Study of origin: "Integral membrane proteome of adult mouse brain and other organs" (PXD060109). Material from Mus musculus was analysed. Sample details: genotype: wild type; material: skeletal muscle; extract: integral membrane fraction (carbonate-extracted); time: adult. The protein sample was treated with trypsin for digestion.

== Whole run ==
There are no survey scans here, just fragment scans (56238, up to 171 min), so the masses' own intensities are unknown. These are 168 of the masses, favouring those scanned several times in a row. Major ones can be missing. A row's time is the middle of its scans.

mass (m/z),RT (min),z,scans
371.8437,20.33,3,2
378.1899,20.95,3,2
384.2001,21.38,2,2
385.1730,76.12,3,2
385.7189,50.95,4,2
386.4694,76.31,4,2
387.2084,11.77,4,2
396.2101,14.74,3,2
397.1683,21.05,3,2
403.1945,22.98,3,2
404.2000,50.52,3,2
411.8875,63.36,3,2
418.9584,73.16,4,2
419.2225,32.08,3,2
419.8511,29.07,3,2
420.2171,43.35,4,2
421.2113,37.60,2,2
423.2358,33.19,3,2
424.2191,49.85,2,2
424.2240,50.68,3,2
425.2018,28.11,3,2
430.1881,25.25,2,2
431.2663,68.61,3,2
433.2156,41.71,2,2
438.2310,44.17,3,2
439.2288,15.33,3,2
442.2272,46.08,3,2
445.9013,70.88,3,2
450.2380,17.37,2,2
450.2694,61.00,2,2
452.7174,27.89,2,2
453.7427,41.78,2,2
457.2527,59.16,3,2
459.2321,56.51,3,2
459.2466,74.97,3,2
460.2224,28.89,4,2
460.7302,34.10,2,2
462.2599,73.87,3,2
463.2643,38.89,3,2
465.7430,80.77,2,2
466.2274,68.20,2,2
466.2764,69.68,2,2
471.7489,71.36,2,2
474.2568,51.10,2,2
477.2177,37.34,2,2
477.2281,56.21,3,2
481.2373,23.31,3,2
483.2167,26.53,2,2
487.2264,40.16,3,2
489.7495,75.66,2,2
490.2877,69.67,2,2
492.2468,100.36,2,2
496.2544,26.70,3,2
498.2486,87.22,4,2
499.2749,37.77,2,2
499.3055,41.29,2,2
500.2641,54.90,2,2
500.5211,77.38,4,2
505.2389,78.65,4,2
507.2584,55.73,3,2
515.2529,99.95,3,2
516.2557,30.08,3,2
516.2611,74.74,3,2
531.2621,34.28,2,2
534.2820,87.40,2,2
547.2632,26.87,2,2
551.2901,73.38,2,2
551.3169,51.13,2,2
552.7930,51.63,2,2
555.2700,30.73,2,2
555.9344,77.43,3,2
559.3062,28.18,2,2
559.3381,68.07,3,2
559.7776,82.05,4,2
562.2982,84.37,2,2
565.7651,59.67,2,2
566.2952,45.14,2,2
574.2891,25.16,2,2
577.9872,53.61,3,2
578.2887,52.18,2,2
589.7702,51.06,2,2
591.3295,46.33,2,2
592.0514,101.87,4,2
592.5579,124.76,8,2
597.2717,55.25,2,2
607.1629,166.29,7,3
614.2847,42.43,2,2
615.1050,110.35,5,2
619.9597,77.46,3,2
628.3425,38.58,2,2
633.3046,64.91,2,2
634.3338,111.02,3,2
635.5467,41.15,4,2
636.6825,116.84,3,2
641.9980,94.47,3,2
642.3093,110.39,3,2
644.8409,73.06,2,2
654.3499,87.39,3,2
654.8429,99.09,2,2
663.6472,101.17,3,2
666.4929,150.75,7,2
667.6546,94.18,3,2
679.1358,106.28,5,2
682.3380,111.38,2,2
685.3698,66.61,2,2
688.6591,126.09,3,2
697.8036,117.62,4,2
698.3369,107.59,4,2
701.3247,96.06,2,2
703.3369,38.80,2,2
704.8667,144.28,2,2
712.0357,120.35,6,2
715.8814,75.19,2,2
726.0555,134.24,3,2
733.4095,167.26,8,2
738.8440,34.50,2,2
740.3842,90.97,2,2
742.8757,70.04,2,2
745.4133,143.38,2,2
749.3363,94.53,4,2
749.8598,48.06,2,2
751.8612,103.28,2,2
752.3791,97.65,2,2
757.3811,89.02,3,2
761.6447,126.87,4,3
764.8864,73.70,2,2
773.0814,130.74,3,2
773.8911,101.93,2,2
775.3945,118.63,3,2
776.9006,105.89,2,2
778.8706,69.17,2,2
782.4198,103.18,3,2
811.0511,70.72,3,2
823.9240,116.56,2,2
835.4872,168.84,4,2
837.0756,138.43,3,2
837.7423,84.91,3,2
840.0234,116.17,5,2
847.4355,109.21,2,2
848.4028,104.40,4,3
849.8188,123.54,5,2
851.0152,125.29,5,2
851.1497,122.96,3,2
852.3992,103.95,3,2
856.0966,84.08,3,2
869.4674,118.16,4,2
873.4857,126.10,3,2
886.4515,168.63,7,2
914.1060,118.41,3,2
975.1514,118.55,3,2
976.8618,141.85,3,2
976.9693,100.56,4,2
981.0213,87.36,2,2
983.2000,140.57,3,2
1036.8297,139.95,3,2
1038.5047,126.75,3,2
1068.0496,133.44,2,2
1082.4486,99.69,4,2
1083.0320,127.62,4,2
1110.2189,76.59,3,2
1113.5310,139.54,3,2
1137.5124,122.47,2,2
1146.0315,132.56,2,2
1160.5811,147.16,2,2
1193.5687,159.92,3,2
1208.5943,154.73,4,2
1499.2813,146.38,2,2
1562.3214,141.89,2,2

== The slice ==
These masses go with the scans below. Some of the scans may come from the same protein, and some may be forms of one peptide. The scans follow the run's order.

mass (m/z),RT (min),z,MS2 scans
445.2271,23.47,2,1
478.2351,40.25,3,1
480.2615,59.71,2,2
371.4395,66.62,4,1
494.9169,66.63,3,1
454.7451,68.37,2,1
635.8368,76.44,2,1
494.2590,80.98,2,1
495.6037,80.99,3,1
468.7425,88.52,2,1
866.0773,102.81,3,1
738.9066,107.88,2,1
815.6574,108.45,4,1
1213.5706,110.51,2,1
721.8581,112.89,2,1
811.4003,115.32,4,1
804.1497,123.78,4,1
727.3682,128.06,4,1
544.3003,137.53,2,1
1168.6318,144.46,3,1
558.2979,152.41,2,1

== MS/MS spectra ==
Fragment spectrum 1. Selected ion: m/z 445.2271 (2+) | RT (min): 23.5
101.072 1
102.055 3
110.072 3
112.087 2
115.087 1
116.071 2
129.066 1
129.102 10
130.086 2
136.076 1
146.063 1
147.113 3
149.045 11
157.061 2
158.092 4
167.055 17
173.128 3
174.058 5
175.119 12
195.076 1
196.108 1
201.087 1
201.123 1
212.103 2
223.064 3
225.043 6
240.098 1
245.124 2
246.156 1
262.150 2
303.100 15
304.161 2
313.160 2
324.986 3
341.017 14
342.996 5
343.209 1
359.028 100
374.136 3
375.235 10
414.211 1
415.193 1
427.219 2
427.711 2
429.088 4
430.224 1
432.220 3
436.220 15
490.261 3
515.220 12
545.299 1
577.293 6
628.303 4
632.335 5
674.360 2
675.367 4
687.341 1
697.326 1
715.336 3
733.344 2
Fragment ions:
mz,ion
175.119,y1
262.150,y2
375.235,y3
490.261,y4
515.220,b4
628.303,b5
715.336,b6
158.092,y1-NH3
245.124,y2-NH3
697.326,b6-H2O
101.072,a1
687.341,a6
436.220,prec-H2O++
112.087,R-NH3 immonium
Leading candidate: QDRDLSR
ID confidence: probable

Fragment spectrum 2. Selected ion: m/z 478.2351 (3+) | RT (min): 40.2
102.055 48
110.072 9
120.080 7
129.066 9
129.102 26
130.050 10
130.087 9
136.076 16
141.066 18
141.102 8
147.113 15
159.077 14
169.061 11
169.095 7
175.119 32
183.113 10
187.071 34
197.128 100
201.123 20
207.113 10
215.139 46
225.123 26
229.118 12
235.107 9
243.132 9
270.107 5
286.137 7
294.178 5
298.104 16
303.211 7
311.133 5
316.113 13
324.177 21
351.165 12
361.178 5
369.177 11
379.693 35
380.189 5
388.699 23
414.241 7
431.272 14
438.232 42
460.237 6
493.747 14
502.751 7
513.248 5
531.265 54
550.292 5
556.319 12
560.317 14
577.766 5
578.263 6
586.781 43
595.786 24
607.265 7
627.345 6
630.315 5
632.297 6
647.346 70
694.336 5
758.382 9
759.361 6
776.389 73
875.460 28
Fragment ions:
mz,ion
175.119,y1
303.211,y2
431.272,y3
560.317,y4
647.346,y5
324.177,y5++
776.389,y6
388.699,y6++
875.460,y7
438.232,y7++
502.751,y8++
531.265,y9++
595.786,y10++
243.132,b2
414.241,y3-NH3
630.315,y5-NH3
758.382,y6-H2O
759.361,y6-NH3
379.693,y6-H2O++
380.189,y6-NH3++
493.747,y8-H2O++
586.781,y10-H2O++
225.123,b2-H2O
102.055,a1
215.139,a2
159.077,int EG-CO
169.061,int EG-H2O
187.071,int EG
201.123,int EV-CO
229.118,int EV
286.137,int GEV
298.104,int EGE-H2O
316.113,int EGE
Leading candidate: ELEGEVESEQKR
ID confidence: confident

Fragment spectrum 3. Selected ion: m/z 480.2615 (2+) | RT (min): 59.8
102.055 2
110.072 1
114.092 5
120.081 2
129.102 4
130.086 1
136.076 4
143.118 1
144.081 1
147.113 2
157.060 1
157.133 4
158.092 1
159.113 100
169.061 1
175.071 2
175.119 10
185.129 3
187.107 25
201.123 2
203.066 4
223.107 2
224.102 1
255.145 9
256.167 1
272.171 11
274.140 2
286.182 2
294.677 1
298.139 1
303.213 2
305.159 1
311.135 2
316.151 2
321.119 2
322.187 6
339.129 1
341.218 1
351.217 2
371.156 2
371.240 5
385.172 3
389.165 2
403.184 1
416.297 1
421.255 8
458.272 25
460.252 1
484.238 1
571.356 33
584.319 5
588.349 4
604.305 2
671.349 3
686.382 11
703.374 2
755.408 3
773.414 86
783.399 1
Fragment ions:
mz,ion
175.119,y1
272.171,y2
371.240,y3
458.272,y4
571.356,y5
286.182,y5++
686.382,y6
773.414,y7
187.107,b2
274.140,b3
389.165,b4
158.092,y1-NH3
255.145,y2-NH3
755.408,y7-H2O
371.156,b4-H2O
484.238,b5-H2O
159.113,a2
175.071,int SD-CO
201.123,int LS
203.066,int SD
298.139,int SDL-H2O
316.151,int SDL
403.184,int SDLS
Leading candidate: SVSDLSVPR
ID confidence: confident

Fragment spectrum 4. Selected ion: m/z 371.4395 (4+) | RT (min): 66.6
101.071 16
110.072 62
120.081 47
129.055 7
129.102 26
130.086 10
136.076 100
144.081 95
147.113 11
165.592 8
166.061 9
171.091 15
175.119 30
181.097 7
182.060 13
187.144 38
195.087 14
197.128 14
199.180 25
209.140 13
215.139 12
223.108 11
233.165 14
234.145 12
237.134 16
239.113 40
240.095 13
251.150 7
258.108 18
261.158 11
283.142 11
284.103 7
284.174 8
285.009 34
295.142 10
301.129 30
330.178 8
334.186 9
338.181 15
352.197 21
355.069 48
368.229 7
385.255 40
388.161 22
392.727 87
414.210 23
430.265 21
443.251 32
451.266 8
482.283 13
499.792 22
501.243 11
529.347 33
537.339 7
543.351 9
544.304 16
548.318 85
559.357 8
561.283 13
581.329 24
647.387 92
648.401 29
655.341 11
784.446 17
Fragment ions:
mz,ion
147.113,y1
261.158,y2
330.178,y3
165.592,y3++
544.304,y5
388.161,b3
501.243,b4
129.102,y1-H2O
130.086,y1-NH3
655.341,y6-NH3
223.108,a2
414.210,int YHI
561.283,int YHIF
101.071,Q immonium
110.072,H immonium
120.081,F immonium
136.076,Y immonium
Leading candidate: SYHIFYQITS[Dehydrated]NK
ID confidence: possible
Also possible: SYHIFYQIT[Dehydrated]SNK, unlikely
The site of the modification is ambiguous.

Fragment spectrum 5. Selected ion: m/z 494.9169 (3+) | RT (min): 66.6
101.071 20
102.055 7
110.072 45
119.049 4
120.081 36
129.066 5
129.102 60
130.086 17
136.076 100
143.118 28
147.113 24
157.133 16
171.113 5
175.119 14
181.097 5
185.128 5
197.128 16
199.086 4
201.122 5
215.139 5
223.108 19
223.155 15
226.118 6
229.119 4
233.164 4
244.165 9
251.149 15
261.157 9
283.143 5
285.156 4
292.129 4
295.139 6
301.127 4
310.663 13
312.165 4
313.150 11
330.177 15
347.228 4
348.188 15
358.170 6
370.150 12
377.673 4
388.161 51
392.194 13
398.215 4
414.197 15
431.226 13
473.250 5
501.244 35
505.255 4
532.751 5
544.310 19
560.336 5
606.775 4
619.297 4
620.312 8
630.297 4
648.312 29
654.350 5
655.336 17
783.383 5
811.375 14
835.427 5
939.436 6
Fragment ions:
mz,ion
147.113,y1
261.157,y2
330.177,y3
431.226,y4
544.310,y5
835.427,y7
388.161,b3
501.244,b4
648.312,b5
811.375,b6
939.436,b7
129.102,y1-H2O
130.086,y1-NH3
312.165,y3-H2O
313.150,y3-NH3
414.197,y4-NH3
654.350,y6-H2O
655.336,y6-NH3
370.150,b3-H2O
630.297,b5-H2O
223.108,a2
473.250,a4
783.383,a6
197.128,int IT-H2O
215.139,int IT
223.155,int HI-CO
251.149,int HI
292.129,int YQ
301.127,int YH
398.215,int HIF
101.071,Q immonium
110.072,H immonium
120.081,F immonium
136.076,Y immonium
Leading candidate: SYHIFYQITS[Dehydrated]NK
ID confidence: likely
Also possible: SYHIFYQIT[Dehydrated]SNK, unlikely
The site of the modification is ambiguous.

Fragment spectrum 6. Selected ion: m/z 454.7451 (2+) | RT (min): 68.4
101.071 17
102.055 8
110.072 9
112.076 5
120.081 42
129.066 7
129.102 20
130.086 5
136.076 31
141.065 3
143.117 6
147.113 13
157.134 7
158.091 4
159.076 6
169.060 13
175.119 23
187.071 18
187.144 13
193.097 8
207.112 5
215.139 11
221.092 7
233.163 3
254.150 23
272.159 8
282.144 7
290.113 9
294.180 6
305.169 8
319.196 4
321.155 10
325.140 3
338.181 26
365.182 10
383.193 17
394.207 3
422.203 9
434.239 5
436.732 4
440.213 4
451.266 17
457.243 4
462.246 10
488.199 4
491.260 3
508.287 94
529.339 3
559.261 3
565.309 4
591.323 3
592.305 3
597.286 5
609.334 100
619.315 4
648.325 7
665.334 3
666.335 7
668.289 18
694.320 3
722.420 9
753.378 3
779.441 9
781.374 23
Fragment ions:
mz,ion
175.119,y1
338.181,y2
451.266,y3
508.287,y4
609.334,y5
305.169,y5++
722.420,y6
779.441,y7
187.071,b2
158.091,y1-NH3
321.155,y2-NH3
434.239,y3-NH3
491.260,y4-NH3
591.323,y5-H2O
592.305,y5-NH3
169.060,b2-H2O
282.144,b3-H2O
383.193,b4-H2O
440.213,b5-H2O
102.055,a1
159.076,a2
272.159,a3
187.144,int IT-CO
215.139,int IT
136.076,Y immonium
Leading candidate: EGITGLYR
ID confidence: confident

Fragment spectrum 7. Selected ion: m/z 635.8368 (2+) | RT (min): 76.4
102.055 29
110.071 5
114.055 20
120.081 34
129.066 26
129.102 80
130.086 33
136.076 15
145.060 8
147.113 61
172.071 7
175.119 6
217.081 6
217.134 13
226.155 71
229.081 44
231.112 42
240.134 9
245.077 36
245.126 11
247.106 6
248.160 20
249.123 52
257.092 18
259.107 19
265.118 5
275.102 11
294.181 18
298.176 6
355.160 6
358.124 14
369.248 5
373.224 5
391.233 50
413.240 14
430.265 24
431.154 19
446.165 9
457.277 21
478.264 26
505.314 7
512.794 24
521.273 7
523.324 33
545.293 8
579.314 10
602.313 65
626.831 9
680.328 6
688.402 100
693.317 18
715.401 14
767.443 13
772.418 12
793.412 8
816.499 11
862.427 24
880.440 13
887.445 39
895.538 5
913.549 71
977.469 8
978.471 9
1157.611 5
Fragment ions:
mz,ion
147.113,y1
294.181,y2
391.233,y3
478.264,y4
688.402,y6
816.499,y7
913.549,y8
457.277,y8++
1157.611,y10
579.314,y10++
114.055,b1
229.081,b2
358.124,b3
680.328,b6
793.412,b7
880.440,b8
129.102,y1-H2O
130.086,y1-NH3
373.224,y3-H2O
895.538,y8-H2O
512.794,y9-H2O++
862.427,b8-H2O
626.831,prec-H2O++
217.081,int DE-CO
217.134,int PF-CO
226.155,int PK
245.077,int DE
245.126,int PF
298.176,int PIS
523.324,int PKPIS
102.055,E immonium
120.081,F immonium
Leading candidate: [Acetyl]-ADEPKPISPFK
ID confidence: confident

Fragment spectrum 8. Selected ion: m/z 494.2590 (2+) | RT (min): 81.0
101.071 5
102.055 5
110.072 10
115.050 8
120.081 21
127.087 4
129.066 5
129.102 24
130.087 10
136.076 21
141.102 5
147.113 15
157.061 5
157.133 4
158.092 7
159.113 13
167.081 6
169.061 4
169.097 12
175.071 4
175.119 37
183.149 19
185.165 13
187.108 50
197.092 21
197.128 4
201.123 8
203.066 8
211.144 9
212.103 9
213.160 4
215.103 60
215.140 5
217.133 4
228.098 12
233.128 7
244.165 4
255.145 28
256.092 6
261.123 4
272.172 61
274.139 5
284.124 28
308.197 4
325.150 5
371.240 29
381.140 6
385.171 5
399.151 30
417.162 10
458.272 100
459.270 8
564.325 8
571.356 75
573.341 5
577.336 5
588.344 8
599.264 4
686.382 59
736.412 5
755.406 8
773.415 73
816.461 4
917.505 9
Relative to scan 3, this peptide measures about 28.00 Da heavier. Recurring here: scan 3's y1, y2, y3, y4, y5, y6 and y7. Moved by the same mass: scan 3's b2 to 215.103, b4 to 417.162.
Fragment ions:
mz,ion
175.119,y1
272.172,y2
371.240,y3
458.272,y4
571.356,y5
686.382,y6
773.415,y7
215.103,b2
417.162,b4
158.092,y1-NH3
255.145,y2-NH3
755.406,y7-H2O
197.092,b2-H2O
284.124,b3-H2O
399.151,b4-H2O
599.264,b6-H2O
187.108,a2
274.139,a3
175.071,int SD-CO
197.128,int VP
201.123,int LS
203.066,int SD
Leading candidate: [Formyl]-SVSDLSVPR
ID confidence: likely
Also possible: S[Formyl]VSDLSVPR, unlikely
The site of the modification is ambiguous.

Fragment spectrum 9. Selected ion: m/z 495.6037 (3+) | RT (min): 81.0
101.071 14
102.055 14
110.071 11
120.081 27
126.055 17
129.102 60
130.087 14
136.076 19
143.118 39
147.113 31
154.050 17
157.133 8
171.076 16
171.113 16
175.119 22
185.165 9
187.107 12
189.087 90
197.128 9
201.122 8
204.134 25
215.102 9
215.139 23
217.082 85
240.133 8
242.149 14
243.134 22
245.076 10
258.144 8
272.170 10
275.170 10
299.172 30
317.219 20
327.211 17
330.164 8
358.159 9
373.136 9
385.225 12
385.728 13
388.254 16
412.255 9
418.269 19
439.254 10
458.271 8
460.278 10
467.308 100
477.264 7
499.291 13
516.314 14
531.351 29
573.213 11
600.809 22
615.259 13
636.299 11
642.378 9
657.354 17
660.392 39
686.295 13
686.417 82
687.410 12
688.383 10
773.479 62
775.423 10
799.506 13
Fragment ions:
mz,ion
147.113,y1
275.170,y2
388.254,y3
516.314,y4
686.417,y6
799.506,y7
243.134,b2
358.159,b3
615.259,b5
686.295,b6
129.102,y1-H2O
130.087,y1-NH3
258.144,y2-NH3
499.291,y4-NH3
215.139,a2
330.164,a3
242.149,int AIG
299.172,int GIQ
373.136,int DEQ
412.255,int IGIQ
101.071,Q immonium
102.055,E immonium
Leading candidate: IEDEQAIGIQLQK
ID confidence: confident

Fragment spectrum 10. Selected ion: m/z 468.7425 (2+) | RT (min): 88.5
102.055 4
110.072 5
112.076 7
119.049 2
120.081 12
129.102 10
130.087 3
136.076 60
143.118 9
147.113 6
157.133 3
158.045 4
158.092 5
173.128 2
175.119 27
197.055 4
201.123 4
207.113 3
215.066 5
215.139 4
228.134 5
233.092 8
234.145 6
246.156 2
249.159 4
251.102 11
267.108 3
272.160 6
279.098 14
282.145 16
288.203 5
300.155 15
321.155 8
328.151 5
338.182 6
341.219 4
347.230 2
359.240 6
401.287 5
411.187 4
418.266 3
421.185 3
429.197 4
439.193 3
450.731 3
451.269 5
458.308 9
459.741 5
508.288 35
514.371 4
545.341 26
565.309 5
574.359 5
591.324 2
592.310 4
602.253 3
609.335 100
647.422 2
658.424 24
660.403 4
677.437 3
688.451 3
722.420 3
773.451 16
Compared with scan 6, this peptide measures about 27.99 Da heavier. The peaks in common include that scan's y1, y2, y3, y4, y5 and y6. Moved by the same mass: scan 6's b2 to 215.066.
Fragment ions:
mz,ion
175.119,y1
338.182,y2
451.269,y3
508.288,y4
609.335,y5
722.420,y6
158.045,b1
215.066,b2
328.151,b3
429.197,b4
158.092,y1-NH3
321.155,y2-NH3
591.324,y5-H2O
592.310,y5-NH3
197.055,b2-H2O
411.187,b4-H2O
300.155,a3
459.741,prec-H2O++
215.139,int IT
272.160,int GIT
102.055,E immonium
136.076,Y immonium
Leading candidate: [Formyl]-EGITGLYR
ID confidence: probable

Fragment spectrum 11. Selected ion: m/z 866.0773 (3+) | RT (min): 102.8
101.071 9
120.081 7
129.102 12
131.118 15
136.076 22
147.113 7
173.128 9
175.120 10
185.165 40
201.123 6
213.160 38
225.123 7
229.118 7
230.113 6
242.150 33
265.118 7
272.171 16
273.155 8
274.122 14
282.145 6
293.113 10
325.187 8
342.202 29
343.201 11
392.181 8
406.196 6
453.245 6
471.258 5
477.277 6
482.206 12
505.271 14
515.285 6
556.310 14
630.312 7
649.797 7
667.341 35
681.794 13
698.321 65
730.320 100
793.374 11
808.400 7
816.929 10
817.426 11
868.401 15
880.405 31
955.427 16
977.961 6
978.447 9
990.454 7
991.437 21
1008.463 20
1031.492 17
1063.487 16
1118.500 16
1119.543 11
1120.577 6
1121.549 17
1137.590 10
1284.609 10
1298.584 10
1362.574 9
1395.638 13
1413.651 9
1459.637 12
Fragment ions:
mz,ion
175.120,y1
406.196,y6++
868.401,y7
955.427,y8
1118.500,y9
1362.574,y11
681.794,y11++
1459.637,y12
730.320,y12++
1063.487,y19++
242.150,b2
343.201,b3
471.258,b4
1137.590,b11
793.374,y6-H2O
1298.584,y11-CH4SO
649.797,y11-CH4SO++
1395.638,y12-CH4SO
698.321,y12-CH4SO++
1031.492,y19-CH4SO++
225.123,b2-NH3
325.187,b3-H2O
453.245,b4-H2O
1120.577,b11-NH3
282.145,int PPS
101.071,Q immonium
120.081,F immonium
136.076,Y immonium
Leading candidate: LQTQPPSLSGQPPM[Oxidation]YSGTLDC[Carbamidomethyl]FR
ID confidence: probable

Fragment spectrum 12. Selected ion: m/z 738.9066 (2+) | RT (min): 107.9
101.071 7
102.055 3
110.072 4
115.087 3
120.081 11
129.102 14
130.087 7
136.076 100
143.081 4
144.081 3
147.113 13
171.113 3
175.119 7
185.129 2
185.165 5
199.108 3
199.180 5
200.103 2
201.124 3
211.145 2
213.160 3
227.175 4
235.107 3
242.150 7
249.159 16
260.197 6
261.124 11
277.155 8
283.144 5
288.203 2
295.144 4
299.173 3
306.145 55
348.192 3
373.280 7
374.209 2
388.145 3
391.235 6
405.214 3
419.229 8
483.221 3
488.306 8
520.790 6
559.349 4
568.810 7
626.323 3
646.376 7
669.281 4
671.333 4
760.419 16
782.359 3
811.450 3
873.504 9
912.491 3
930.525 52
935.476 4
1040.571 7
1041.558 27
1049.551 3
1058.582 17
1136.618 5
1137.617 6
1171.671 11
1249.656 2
Fragment ions:
mz,ion
147.113,y1
260.197,y2
373.280,y3
488.306,y4
559.349,y5
646.376,y6
760.419,y7
873.504,y8
930.525,y9
1058.582,y10
1171.671,y11
143.081,b2
306.145,b3
419.229,b4
129.102,y1-H2O
130.087,y1-NH3
1040.571,y10-H2O
1041.558,y10-NH3
520.790,y10-H2O++
115.087,a2
391.235,a4
171.113,int GL
199.180,int LL-CO
227.175,int LL
235.107,int AY
242.150,int LQ
249.159,int YL-CO
277.155,int YL
299.173,int LQG
348.192,int AYL
388.145,int NSAD
405.214,int YLQ
101.071,Q immonium
136.076,Y immonium
Leading candidate: AAYLQGLNSADLLK
ID confidence: confident

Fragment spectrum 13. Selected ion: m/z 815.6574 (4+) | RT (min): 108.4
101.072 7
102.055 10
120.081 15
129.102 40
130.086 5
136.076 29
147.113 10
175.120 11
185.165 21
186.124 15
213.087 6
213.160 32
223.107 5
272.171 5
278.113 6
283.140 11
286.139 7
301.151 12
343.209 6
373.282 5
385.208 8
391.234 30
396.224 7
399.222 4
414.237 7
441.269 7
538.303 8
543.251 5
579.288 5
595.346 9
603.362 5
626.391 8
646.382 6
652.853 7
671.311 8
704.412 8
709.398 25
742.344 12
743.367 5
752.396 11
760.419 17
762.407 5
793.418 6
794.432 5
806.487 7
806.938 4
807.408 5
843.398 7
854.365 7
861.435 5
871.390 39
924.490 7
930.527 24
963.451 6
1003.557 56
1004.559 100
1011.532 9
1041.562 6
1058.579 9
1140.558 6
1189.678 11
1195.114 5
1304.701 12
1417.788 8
Compared with scan 12, this peptide measures about 1782.80 Da heavier. The peaks in common include scan 12's y1, y3, y6, y7, y9 and y10.
Fragment ions:
mz,ion
147.113,y1
373.282,y3
646.382,y6
760.419,y7
930.527,y9
1058.579,y10
1195.114,y23++
543.251,b4
671.311,b5
742.344,b6
871.390,b7
963.451,b18++
129.102,y1-H2O
130.086,y1-NH3
1041.562,y10-NH3
794.432,y15-NH3++
854.365,b7-NH3
101.072,a1
843.398,a7
286.139,int VAD
414.237,int VADK
102.055,E immonium
136.076,Y immonium
Leading candidate: QREEQAEPDGTEVADKAAYLQGLNSADLLK
ID confidence: probable

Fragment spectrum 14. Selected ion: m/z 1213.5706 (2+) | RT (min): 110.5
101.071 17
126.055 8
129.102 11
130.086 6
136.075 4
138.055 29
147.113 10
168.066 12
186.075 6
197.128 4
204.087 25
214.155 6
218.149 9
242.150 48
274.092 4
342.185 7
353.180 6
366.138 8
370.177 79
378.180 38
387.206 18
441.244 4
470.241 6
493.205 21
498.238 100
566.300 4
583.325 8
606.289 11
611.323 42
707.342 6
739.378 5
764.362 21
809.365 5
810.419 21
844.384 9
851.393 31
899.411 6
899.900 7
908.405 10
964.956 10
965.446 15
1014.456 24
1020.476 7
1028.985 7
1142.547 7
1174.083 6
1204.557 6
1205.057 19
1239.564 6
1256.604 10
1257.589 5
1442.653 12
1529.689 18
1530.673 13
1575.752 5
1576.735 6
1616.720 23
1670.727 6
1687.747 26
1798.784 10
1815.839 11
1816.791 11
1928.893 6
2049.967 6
Fragment ions:
mz,ion
147.113,y1
218.149,y2
378.180,y3
493.205,y4
606.289,y5
707.342,y6
764.362,y7
851.393,y8
1014.456,y9
1142.547,y10
1256.604,y11
1442.653,y13
1529.689,y14
1616.720,y15
1687.747,y16
844.384,y16++
1815.839,y17
908.405,y17++
1928.893,y18
964.956,y18++
1028.985,y19++
370.177,b3
498.238,b4
611.323,b5
739.378,b6
810.419,b7
1575.752,b14
129.102,y1-H2O
130.086,y1-NH3
1239.564,y11-NH3
1670.727,y16-NH3
1798.784,y17-NH3
899.411,y17-H2O++
899.900,y17-NH3++
1020.476,y19-NH3++
342.185,a3
470.241,a4
583.325,a5
1204.557,prec-H2O++
1205.057,prec-NH3++
214.155,int LQ-CO
242.150,int LQ
441.244,int QIQA
101.071,Q immonium
136.075,Y immonium
Leading candidate: C[Pyro-carbamidomethyl]LLQIQASSGENKYSGTLDC[Carbamidomethyl]AK
ID confidence: likely

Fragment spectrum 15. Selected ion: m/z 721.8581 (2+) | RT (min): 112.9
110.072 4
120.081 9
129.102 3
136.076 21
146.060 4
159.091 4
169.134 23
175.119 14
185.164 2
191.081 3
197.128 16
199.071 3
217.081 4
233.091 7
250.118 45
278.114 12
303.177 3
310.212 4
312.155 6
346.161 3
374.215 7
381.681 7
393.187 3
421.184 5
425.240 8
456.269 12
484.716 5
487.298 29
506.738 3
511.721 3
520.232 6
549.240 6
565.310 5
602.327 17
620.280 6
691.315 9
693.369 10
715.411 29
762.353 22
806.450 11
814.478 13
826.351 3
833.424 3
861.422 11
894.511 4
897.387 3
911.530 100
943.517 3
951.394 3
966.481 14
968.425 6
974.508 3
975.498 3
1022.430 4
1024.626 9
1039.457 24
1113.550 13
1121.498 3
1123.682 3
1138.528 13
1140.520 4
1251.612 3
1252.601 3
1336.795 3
Fragment ions:
mz,ion
175.119,y1
565.310,y4
693.369,y5
806.450,y6
966.481,y7
1113.550,y8
217.081,b2
199.071,b2-H2O
312.155,b3-H2O
120.081,F immonium
136.076,Y immonium
Leading candidate: ESIFC[Carbamidomethyl]IQYNIR
ID confidence: confident
Likely co-fragmented peptide: NYPEGHQAAAVLPVLDLAQR (3+), giving b2 278.114, y2 303.177, y3 374.215, y4 487.298, y5 602.327, y6 715.411, y7 814.478, b7 826.351, b8 897.387, y8 911.530, b9 968.425, b10 1039.457, y10 1123.682, b11 1138.528, b12 1251.612, y13 1336.795

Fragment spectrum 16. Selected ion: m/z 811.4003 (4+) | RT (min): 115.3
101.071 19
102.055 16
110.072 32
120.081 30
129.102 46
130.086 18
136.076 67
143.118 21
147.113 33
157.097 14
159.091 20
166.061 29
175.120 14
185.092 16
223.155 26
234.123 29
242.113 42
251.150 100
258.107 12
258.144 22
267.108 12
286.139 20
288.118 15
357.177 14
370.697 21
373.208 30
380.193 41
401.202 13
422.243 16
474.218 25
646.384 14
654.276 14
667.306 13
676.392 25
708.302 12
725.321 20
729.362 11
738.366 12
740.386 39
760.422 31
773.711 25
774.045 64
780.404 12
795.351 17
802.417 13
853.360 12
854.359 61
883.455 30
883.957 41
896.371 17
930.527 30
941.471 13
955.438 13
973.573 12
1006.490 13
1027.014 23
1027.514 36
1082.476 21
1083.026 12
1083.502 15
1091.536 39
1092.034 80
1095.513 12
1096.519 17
Against scan 13, this peptide measures about 17.03 Da lighter. Shared peaks include that scan's y1, y6, y7 and y9. Moved by the same mass: that scan's b5 to 654.276, b6 to 725.321, b7 to 854.359.
Fragment ions:
mz,ion
147.113,y1
646.384,y6
760.422,y7
930.527,y9
654.276,b5
725.321,b6
854.359,b7
129.102,y1-H2O
130.086,y1-NH3
708.302,b6-NH3
101.071,Q immonium
102.055,E immonium
136.076,Y immonium
Leading candidate: [Gln->pyro-Glu]-QREEQAEPDGTEVADKAAYLQGLNSADLLK
ID confidence: possible

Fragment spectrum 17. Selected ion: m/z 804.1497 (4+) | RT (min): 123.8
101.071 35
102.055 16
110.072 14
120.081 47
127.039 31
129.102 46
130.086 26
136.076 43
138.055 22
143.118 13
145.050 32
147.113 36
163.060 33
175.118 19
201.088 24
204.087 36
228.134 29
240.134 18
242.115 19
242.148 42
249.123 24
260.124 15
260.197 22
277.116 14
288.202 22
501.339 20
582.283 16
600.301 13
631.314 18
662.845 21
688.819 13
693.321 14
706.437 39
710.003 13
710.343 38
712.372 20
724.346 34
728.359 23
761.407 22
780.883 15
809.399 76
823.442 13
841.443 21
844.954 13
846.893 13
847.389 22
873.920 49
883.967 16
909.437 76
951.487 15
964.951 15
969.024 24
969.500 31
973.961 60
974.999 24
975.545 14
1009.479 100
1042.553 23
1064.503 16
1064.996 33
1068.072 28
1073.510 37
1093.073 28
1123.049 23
Fragment ions:
mz,ion
147.113,y1
260.197,y2
501.339,y4
631.314,y10++
724.346,y12++
780.883,y13++
809.399,y14++
873.920,y15++
909.437,y16++
973.961,y17++
1009.479,y18++
1073.510,y19++
1123.049,y20++
600.301,b5
728.359,b6
841.443,b7
969.500,b8
129.102,y1-H2O
130.086,y1-NH3
964.951,y17-H2O++
1064.503,y19-H2O++
1064.996,y19-NH3++
240.134,b2-H2O
582.283,b5-H2O
710.343,b6-H2O
951.487,b8-H2O
102.055,a1
201.088,int AE
228.134,int QV
242.148,int LQ
101.071,Q immonium
Leading candidate: EKNDLQLQVQAEAEGLADAEERC[Carbamidomethyl]DQLIK
ID confidence: confident

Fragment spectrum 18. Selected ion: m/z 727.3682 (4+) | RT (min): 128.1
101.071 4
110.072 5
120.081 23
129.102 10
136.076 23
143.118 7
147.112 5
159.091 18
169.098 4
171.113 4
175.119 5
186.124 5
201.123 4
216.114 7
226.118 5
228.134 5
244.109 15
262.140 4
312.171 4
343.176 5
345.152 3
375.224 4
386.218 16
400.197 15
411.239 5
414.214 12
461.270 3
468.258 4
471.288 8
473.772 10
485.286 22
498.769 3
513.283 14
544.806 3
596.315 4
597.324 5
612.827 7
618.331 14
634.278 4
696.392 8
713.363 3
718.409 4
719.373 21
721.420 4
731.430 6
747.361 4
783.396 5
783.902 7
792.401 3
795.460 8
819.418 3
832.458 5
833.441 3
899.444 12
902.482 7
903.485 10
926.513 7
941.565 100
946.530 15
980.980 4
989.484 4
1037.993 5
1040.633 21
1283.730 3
Fragment ions:
mz,ion
147.112,y1
262.140,y2
375.224,y3
618.331,y5
719.373,y6
832.458,y7
186.124,b2
596.315,b11++
713.363,b13++
792.401,b15++
899.444,b17++
980.980,b18++
1037.993,b19++
129.102,y1-H2O
169.098,b2-NH3
120.081,b3-H2O++
783.396,b15-H2O++
783.902,b15-NH3++
345.152,int TGW
110.072,H immonium
136.076,Y immonium
159.091,W immonium
Leading candidate: GKAEAHFSLIHYAGTVDYNITGWLDK
ID confidence: probable
Likely co-fragmented peptide: GIGWVPIGSLEVVK (2+), giving b2 171.113, b3 228.134, b4 414.214, b5 513.283, y7 731.430, y9 941.565, y10 1040.633, y12 1283.730

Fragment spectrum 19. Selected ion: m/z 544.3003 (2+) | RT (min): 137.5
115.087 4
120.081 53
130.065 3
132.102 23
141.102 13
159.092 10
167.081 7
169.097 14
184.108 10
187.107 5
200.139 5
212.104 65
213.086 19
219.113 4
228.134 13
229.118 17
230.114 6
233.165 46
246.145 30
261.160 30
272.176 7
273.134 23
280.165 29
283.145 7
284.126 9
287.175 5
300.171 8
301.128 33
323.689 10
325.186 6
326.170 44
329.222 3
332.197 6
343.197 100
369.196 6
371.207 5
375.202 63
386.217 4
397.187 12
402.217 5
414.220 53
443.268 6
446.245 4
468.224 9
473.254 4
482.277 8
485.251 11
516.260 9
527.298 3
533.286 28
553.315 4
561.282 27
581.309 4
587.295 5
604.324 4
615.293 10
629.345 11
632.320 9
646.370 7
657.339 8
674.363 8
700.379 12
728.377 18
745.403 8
Fragment ions:
mz,ion
132.102,y1
246.145,y2
343.197,y3
261.160,b2
375.202,b3
561.282,b4
674.363,b5
745.403,b6
228.134,y2-H2O
229.118,y2-NH3
325.186,y3-H2O
326.170,y3-NH3
657.339,b5-NH3
728.377,b6-NH3
233.165,a2
533.286,a4
646.370,a5
141.102,int AP-CO
169.097,int AP
184.108,int PN-CO
212.104,int PN
272.176,int WI-CO
273.134,int NW-CO
300.171,int WI
301.128,int NW
371.207,int WIA
485.251,int NWIA
527.298,int LNWI
120.081,F immonium
159.092,W immonium
Leading candidate: FLNWIAPNL
ID confidence: confident

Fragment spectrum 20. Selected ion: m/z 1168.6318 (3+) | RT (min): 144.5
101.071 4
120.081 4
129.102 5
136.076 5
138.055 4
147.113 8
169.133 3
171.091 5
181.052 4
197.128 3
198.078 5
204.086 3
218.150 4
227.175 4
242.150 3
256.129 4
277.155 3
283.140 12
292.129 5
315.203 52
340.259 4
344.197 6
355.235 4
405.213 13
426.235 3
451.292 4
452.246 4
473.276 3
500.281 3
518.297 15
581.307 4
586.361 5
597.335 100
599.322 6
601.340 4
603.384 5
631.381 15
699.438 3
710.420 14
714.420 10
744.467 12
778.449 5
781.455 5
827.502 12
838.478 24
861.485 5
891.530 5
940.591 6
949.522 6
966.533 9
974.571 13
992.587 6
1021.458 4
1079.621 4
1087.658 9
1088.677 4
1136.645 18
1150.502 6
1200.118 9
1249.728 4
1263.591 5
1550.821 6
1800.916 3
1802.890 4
Fragment ions:
mz,ion
147.113,y1
218.150,y2
315.203,y3
500.281,y5
597.335,y6
710.420,y7
781.455,y8
838.478,y9
966.533,y10
1079.621,y11
1136.645,y12
1249.728,y13
1550.821,y16
1800.916,y18
1200.118,y24++
277.155,b2
405.213,b3
518.297,b4
631.381,b5
744.467,b6
891.530,b7
992.587,b8
129.102,y1-H2O
426.235,y4-NH3
974.571,b8-H2O
1087.658,b9-H2O
603.384,a5
169.133,int PV-CO
197.128,int PV
227.175,int LL
242.150,int QL
256.129,int PGT
283.140,int PGQ
292.129,int YQ
340.259,int LLL
344.197,int PVF
355.235,int QLL
599.322,int PGTPVF
101.071,Q immonium
120.081,F immonium
136.076,Y immonium
Leading candidate: LYQLLLFTLPGTPVFSYGDELGLQGALPGQPAK
ID confidence: confident

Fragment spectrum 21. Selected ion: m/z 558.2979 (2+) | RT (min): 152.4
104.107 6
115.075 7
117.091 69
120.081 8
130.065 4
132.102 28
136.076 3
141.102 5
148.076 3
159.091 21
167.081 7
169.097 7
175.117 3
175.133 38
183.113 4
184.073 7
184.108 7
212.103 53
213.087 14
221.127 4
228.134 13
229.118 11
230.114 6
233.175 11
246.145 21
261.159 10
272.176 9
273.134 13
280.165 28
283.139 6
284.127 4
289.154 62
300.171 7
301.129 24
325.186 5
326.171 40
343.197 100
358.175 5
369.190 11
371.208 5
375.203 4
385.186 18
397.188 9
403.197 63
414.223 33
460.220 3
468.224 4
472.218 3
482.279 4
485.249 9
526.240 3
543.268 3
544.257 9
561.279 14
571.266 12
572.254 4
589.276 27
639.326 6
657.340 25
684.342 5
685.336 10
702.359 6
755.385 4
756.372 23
Fragment ions: -
Leading candidate: none found

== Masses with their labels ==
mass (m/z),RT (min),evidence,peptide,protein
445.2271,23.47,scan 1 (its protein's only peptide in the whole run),QDRDLSR,Afdn (rests on one peptide)
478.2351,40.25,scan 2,ELEGEVESEQKR,Myh2
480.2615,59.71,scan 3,SVSDLSVPR,Slc25a20
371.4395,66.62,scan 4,SYHIFYQITS[Dehydrated]NK (uncertain),"Myh2 (or a close relative), if the peptide is right"
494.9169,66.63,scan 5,SYHIFYQITS[Dehydrated]NK (site uncertain),Myh2 (or a close relative)
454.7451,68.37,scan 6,EGITGLYR,Slc25a20 (or a close relative)
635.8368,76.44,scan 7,[Acetyl]-ADEPKPISPFK,Slc25a20
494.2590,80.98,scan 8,[Formyl]-SVSDLSVPR (site uncertain),Slc25a20
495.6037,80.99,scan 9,IEDEQAIGIQLQK,Myh2
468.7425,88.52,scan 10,[Formyl]-EGITGLYR,Slc25a20 (or a close relative)
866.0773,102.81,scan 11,LQTQPPSLSGQPPM[Oxidation]YSGTLDC[Carbamidomethyl]FR,Slc25a20
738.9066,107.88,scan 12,AAYLQGLNSADLLK,Myh2
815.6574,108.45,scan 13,QREEQAEPDGTEVADKAAYLQGLNSADLLK,Myh2
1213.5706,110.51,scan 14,C[Pyro-carbamidomethyl]LLQIQASSGENKYSGTLDC[Carbamidomethyl]AK (uncertain),"Slc25a20, if the peptide is right"
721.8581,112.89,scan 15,ESIFC[Carbamidomethyl]IQYNIR,Myh2 (or a close relative)
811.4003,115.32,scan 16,[Gln->pyro-Glu]-QREEQAEPDGTEVADKAAYLQGLNSADLLK (uncertain),"Myh2, if the peptide is right"
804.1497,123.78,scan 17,EKNDLQLQVQAEAEGLADAEERC[Carbamidomethyl]DQLIK,Myh2
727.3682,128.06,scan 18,GKAEAHFSLIHYAGTVDYNITGWLDK,Myh2
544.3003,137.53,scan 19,FLNWIAPNL,Slc25a20
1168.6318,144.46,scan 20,LYQLLLFTLPGTPVFSYGDELGLQGALPGQPAK,Slc3a2
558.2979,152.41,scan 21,unknown,-

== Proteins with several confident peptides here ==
- Scans 2, 5, 9, 12, 13, 15, 17 and 18: 8 peptides of Myosin-2 (Myh2, G3UW82). These scans cover residues 285-296, 371-400, 574-599, 816-826, 890-917, 1101-1113 and 1828-1839 of its 1942 residues. 2 of the peptides could also come from a close relative. Scans 4 and 16 may belong here too.
- Scans 3, 6, 7, 8, 10, 11 and 19: 5 peptides of Mitochondrial carnitine/acylcarnitine carrier protein (Slc25a20, Q9Z2Z6). These scans cover residues 2-12, 38-60, 66-73, 203-211 and 293-301 of its 301 residues. 1 of the peptides could also come from a close relative. Scan 14 may belong here too.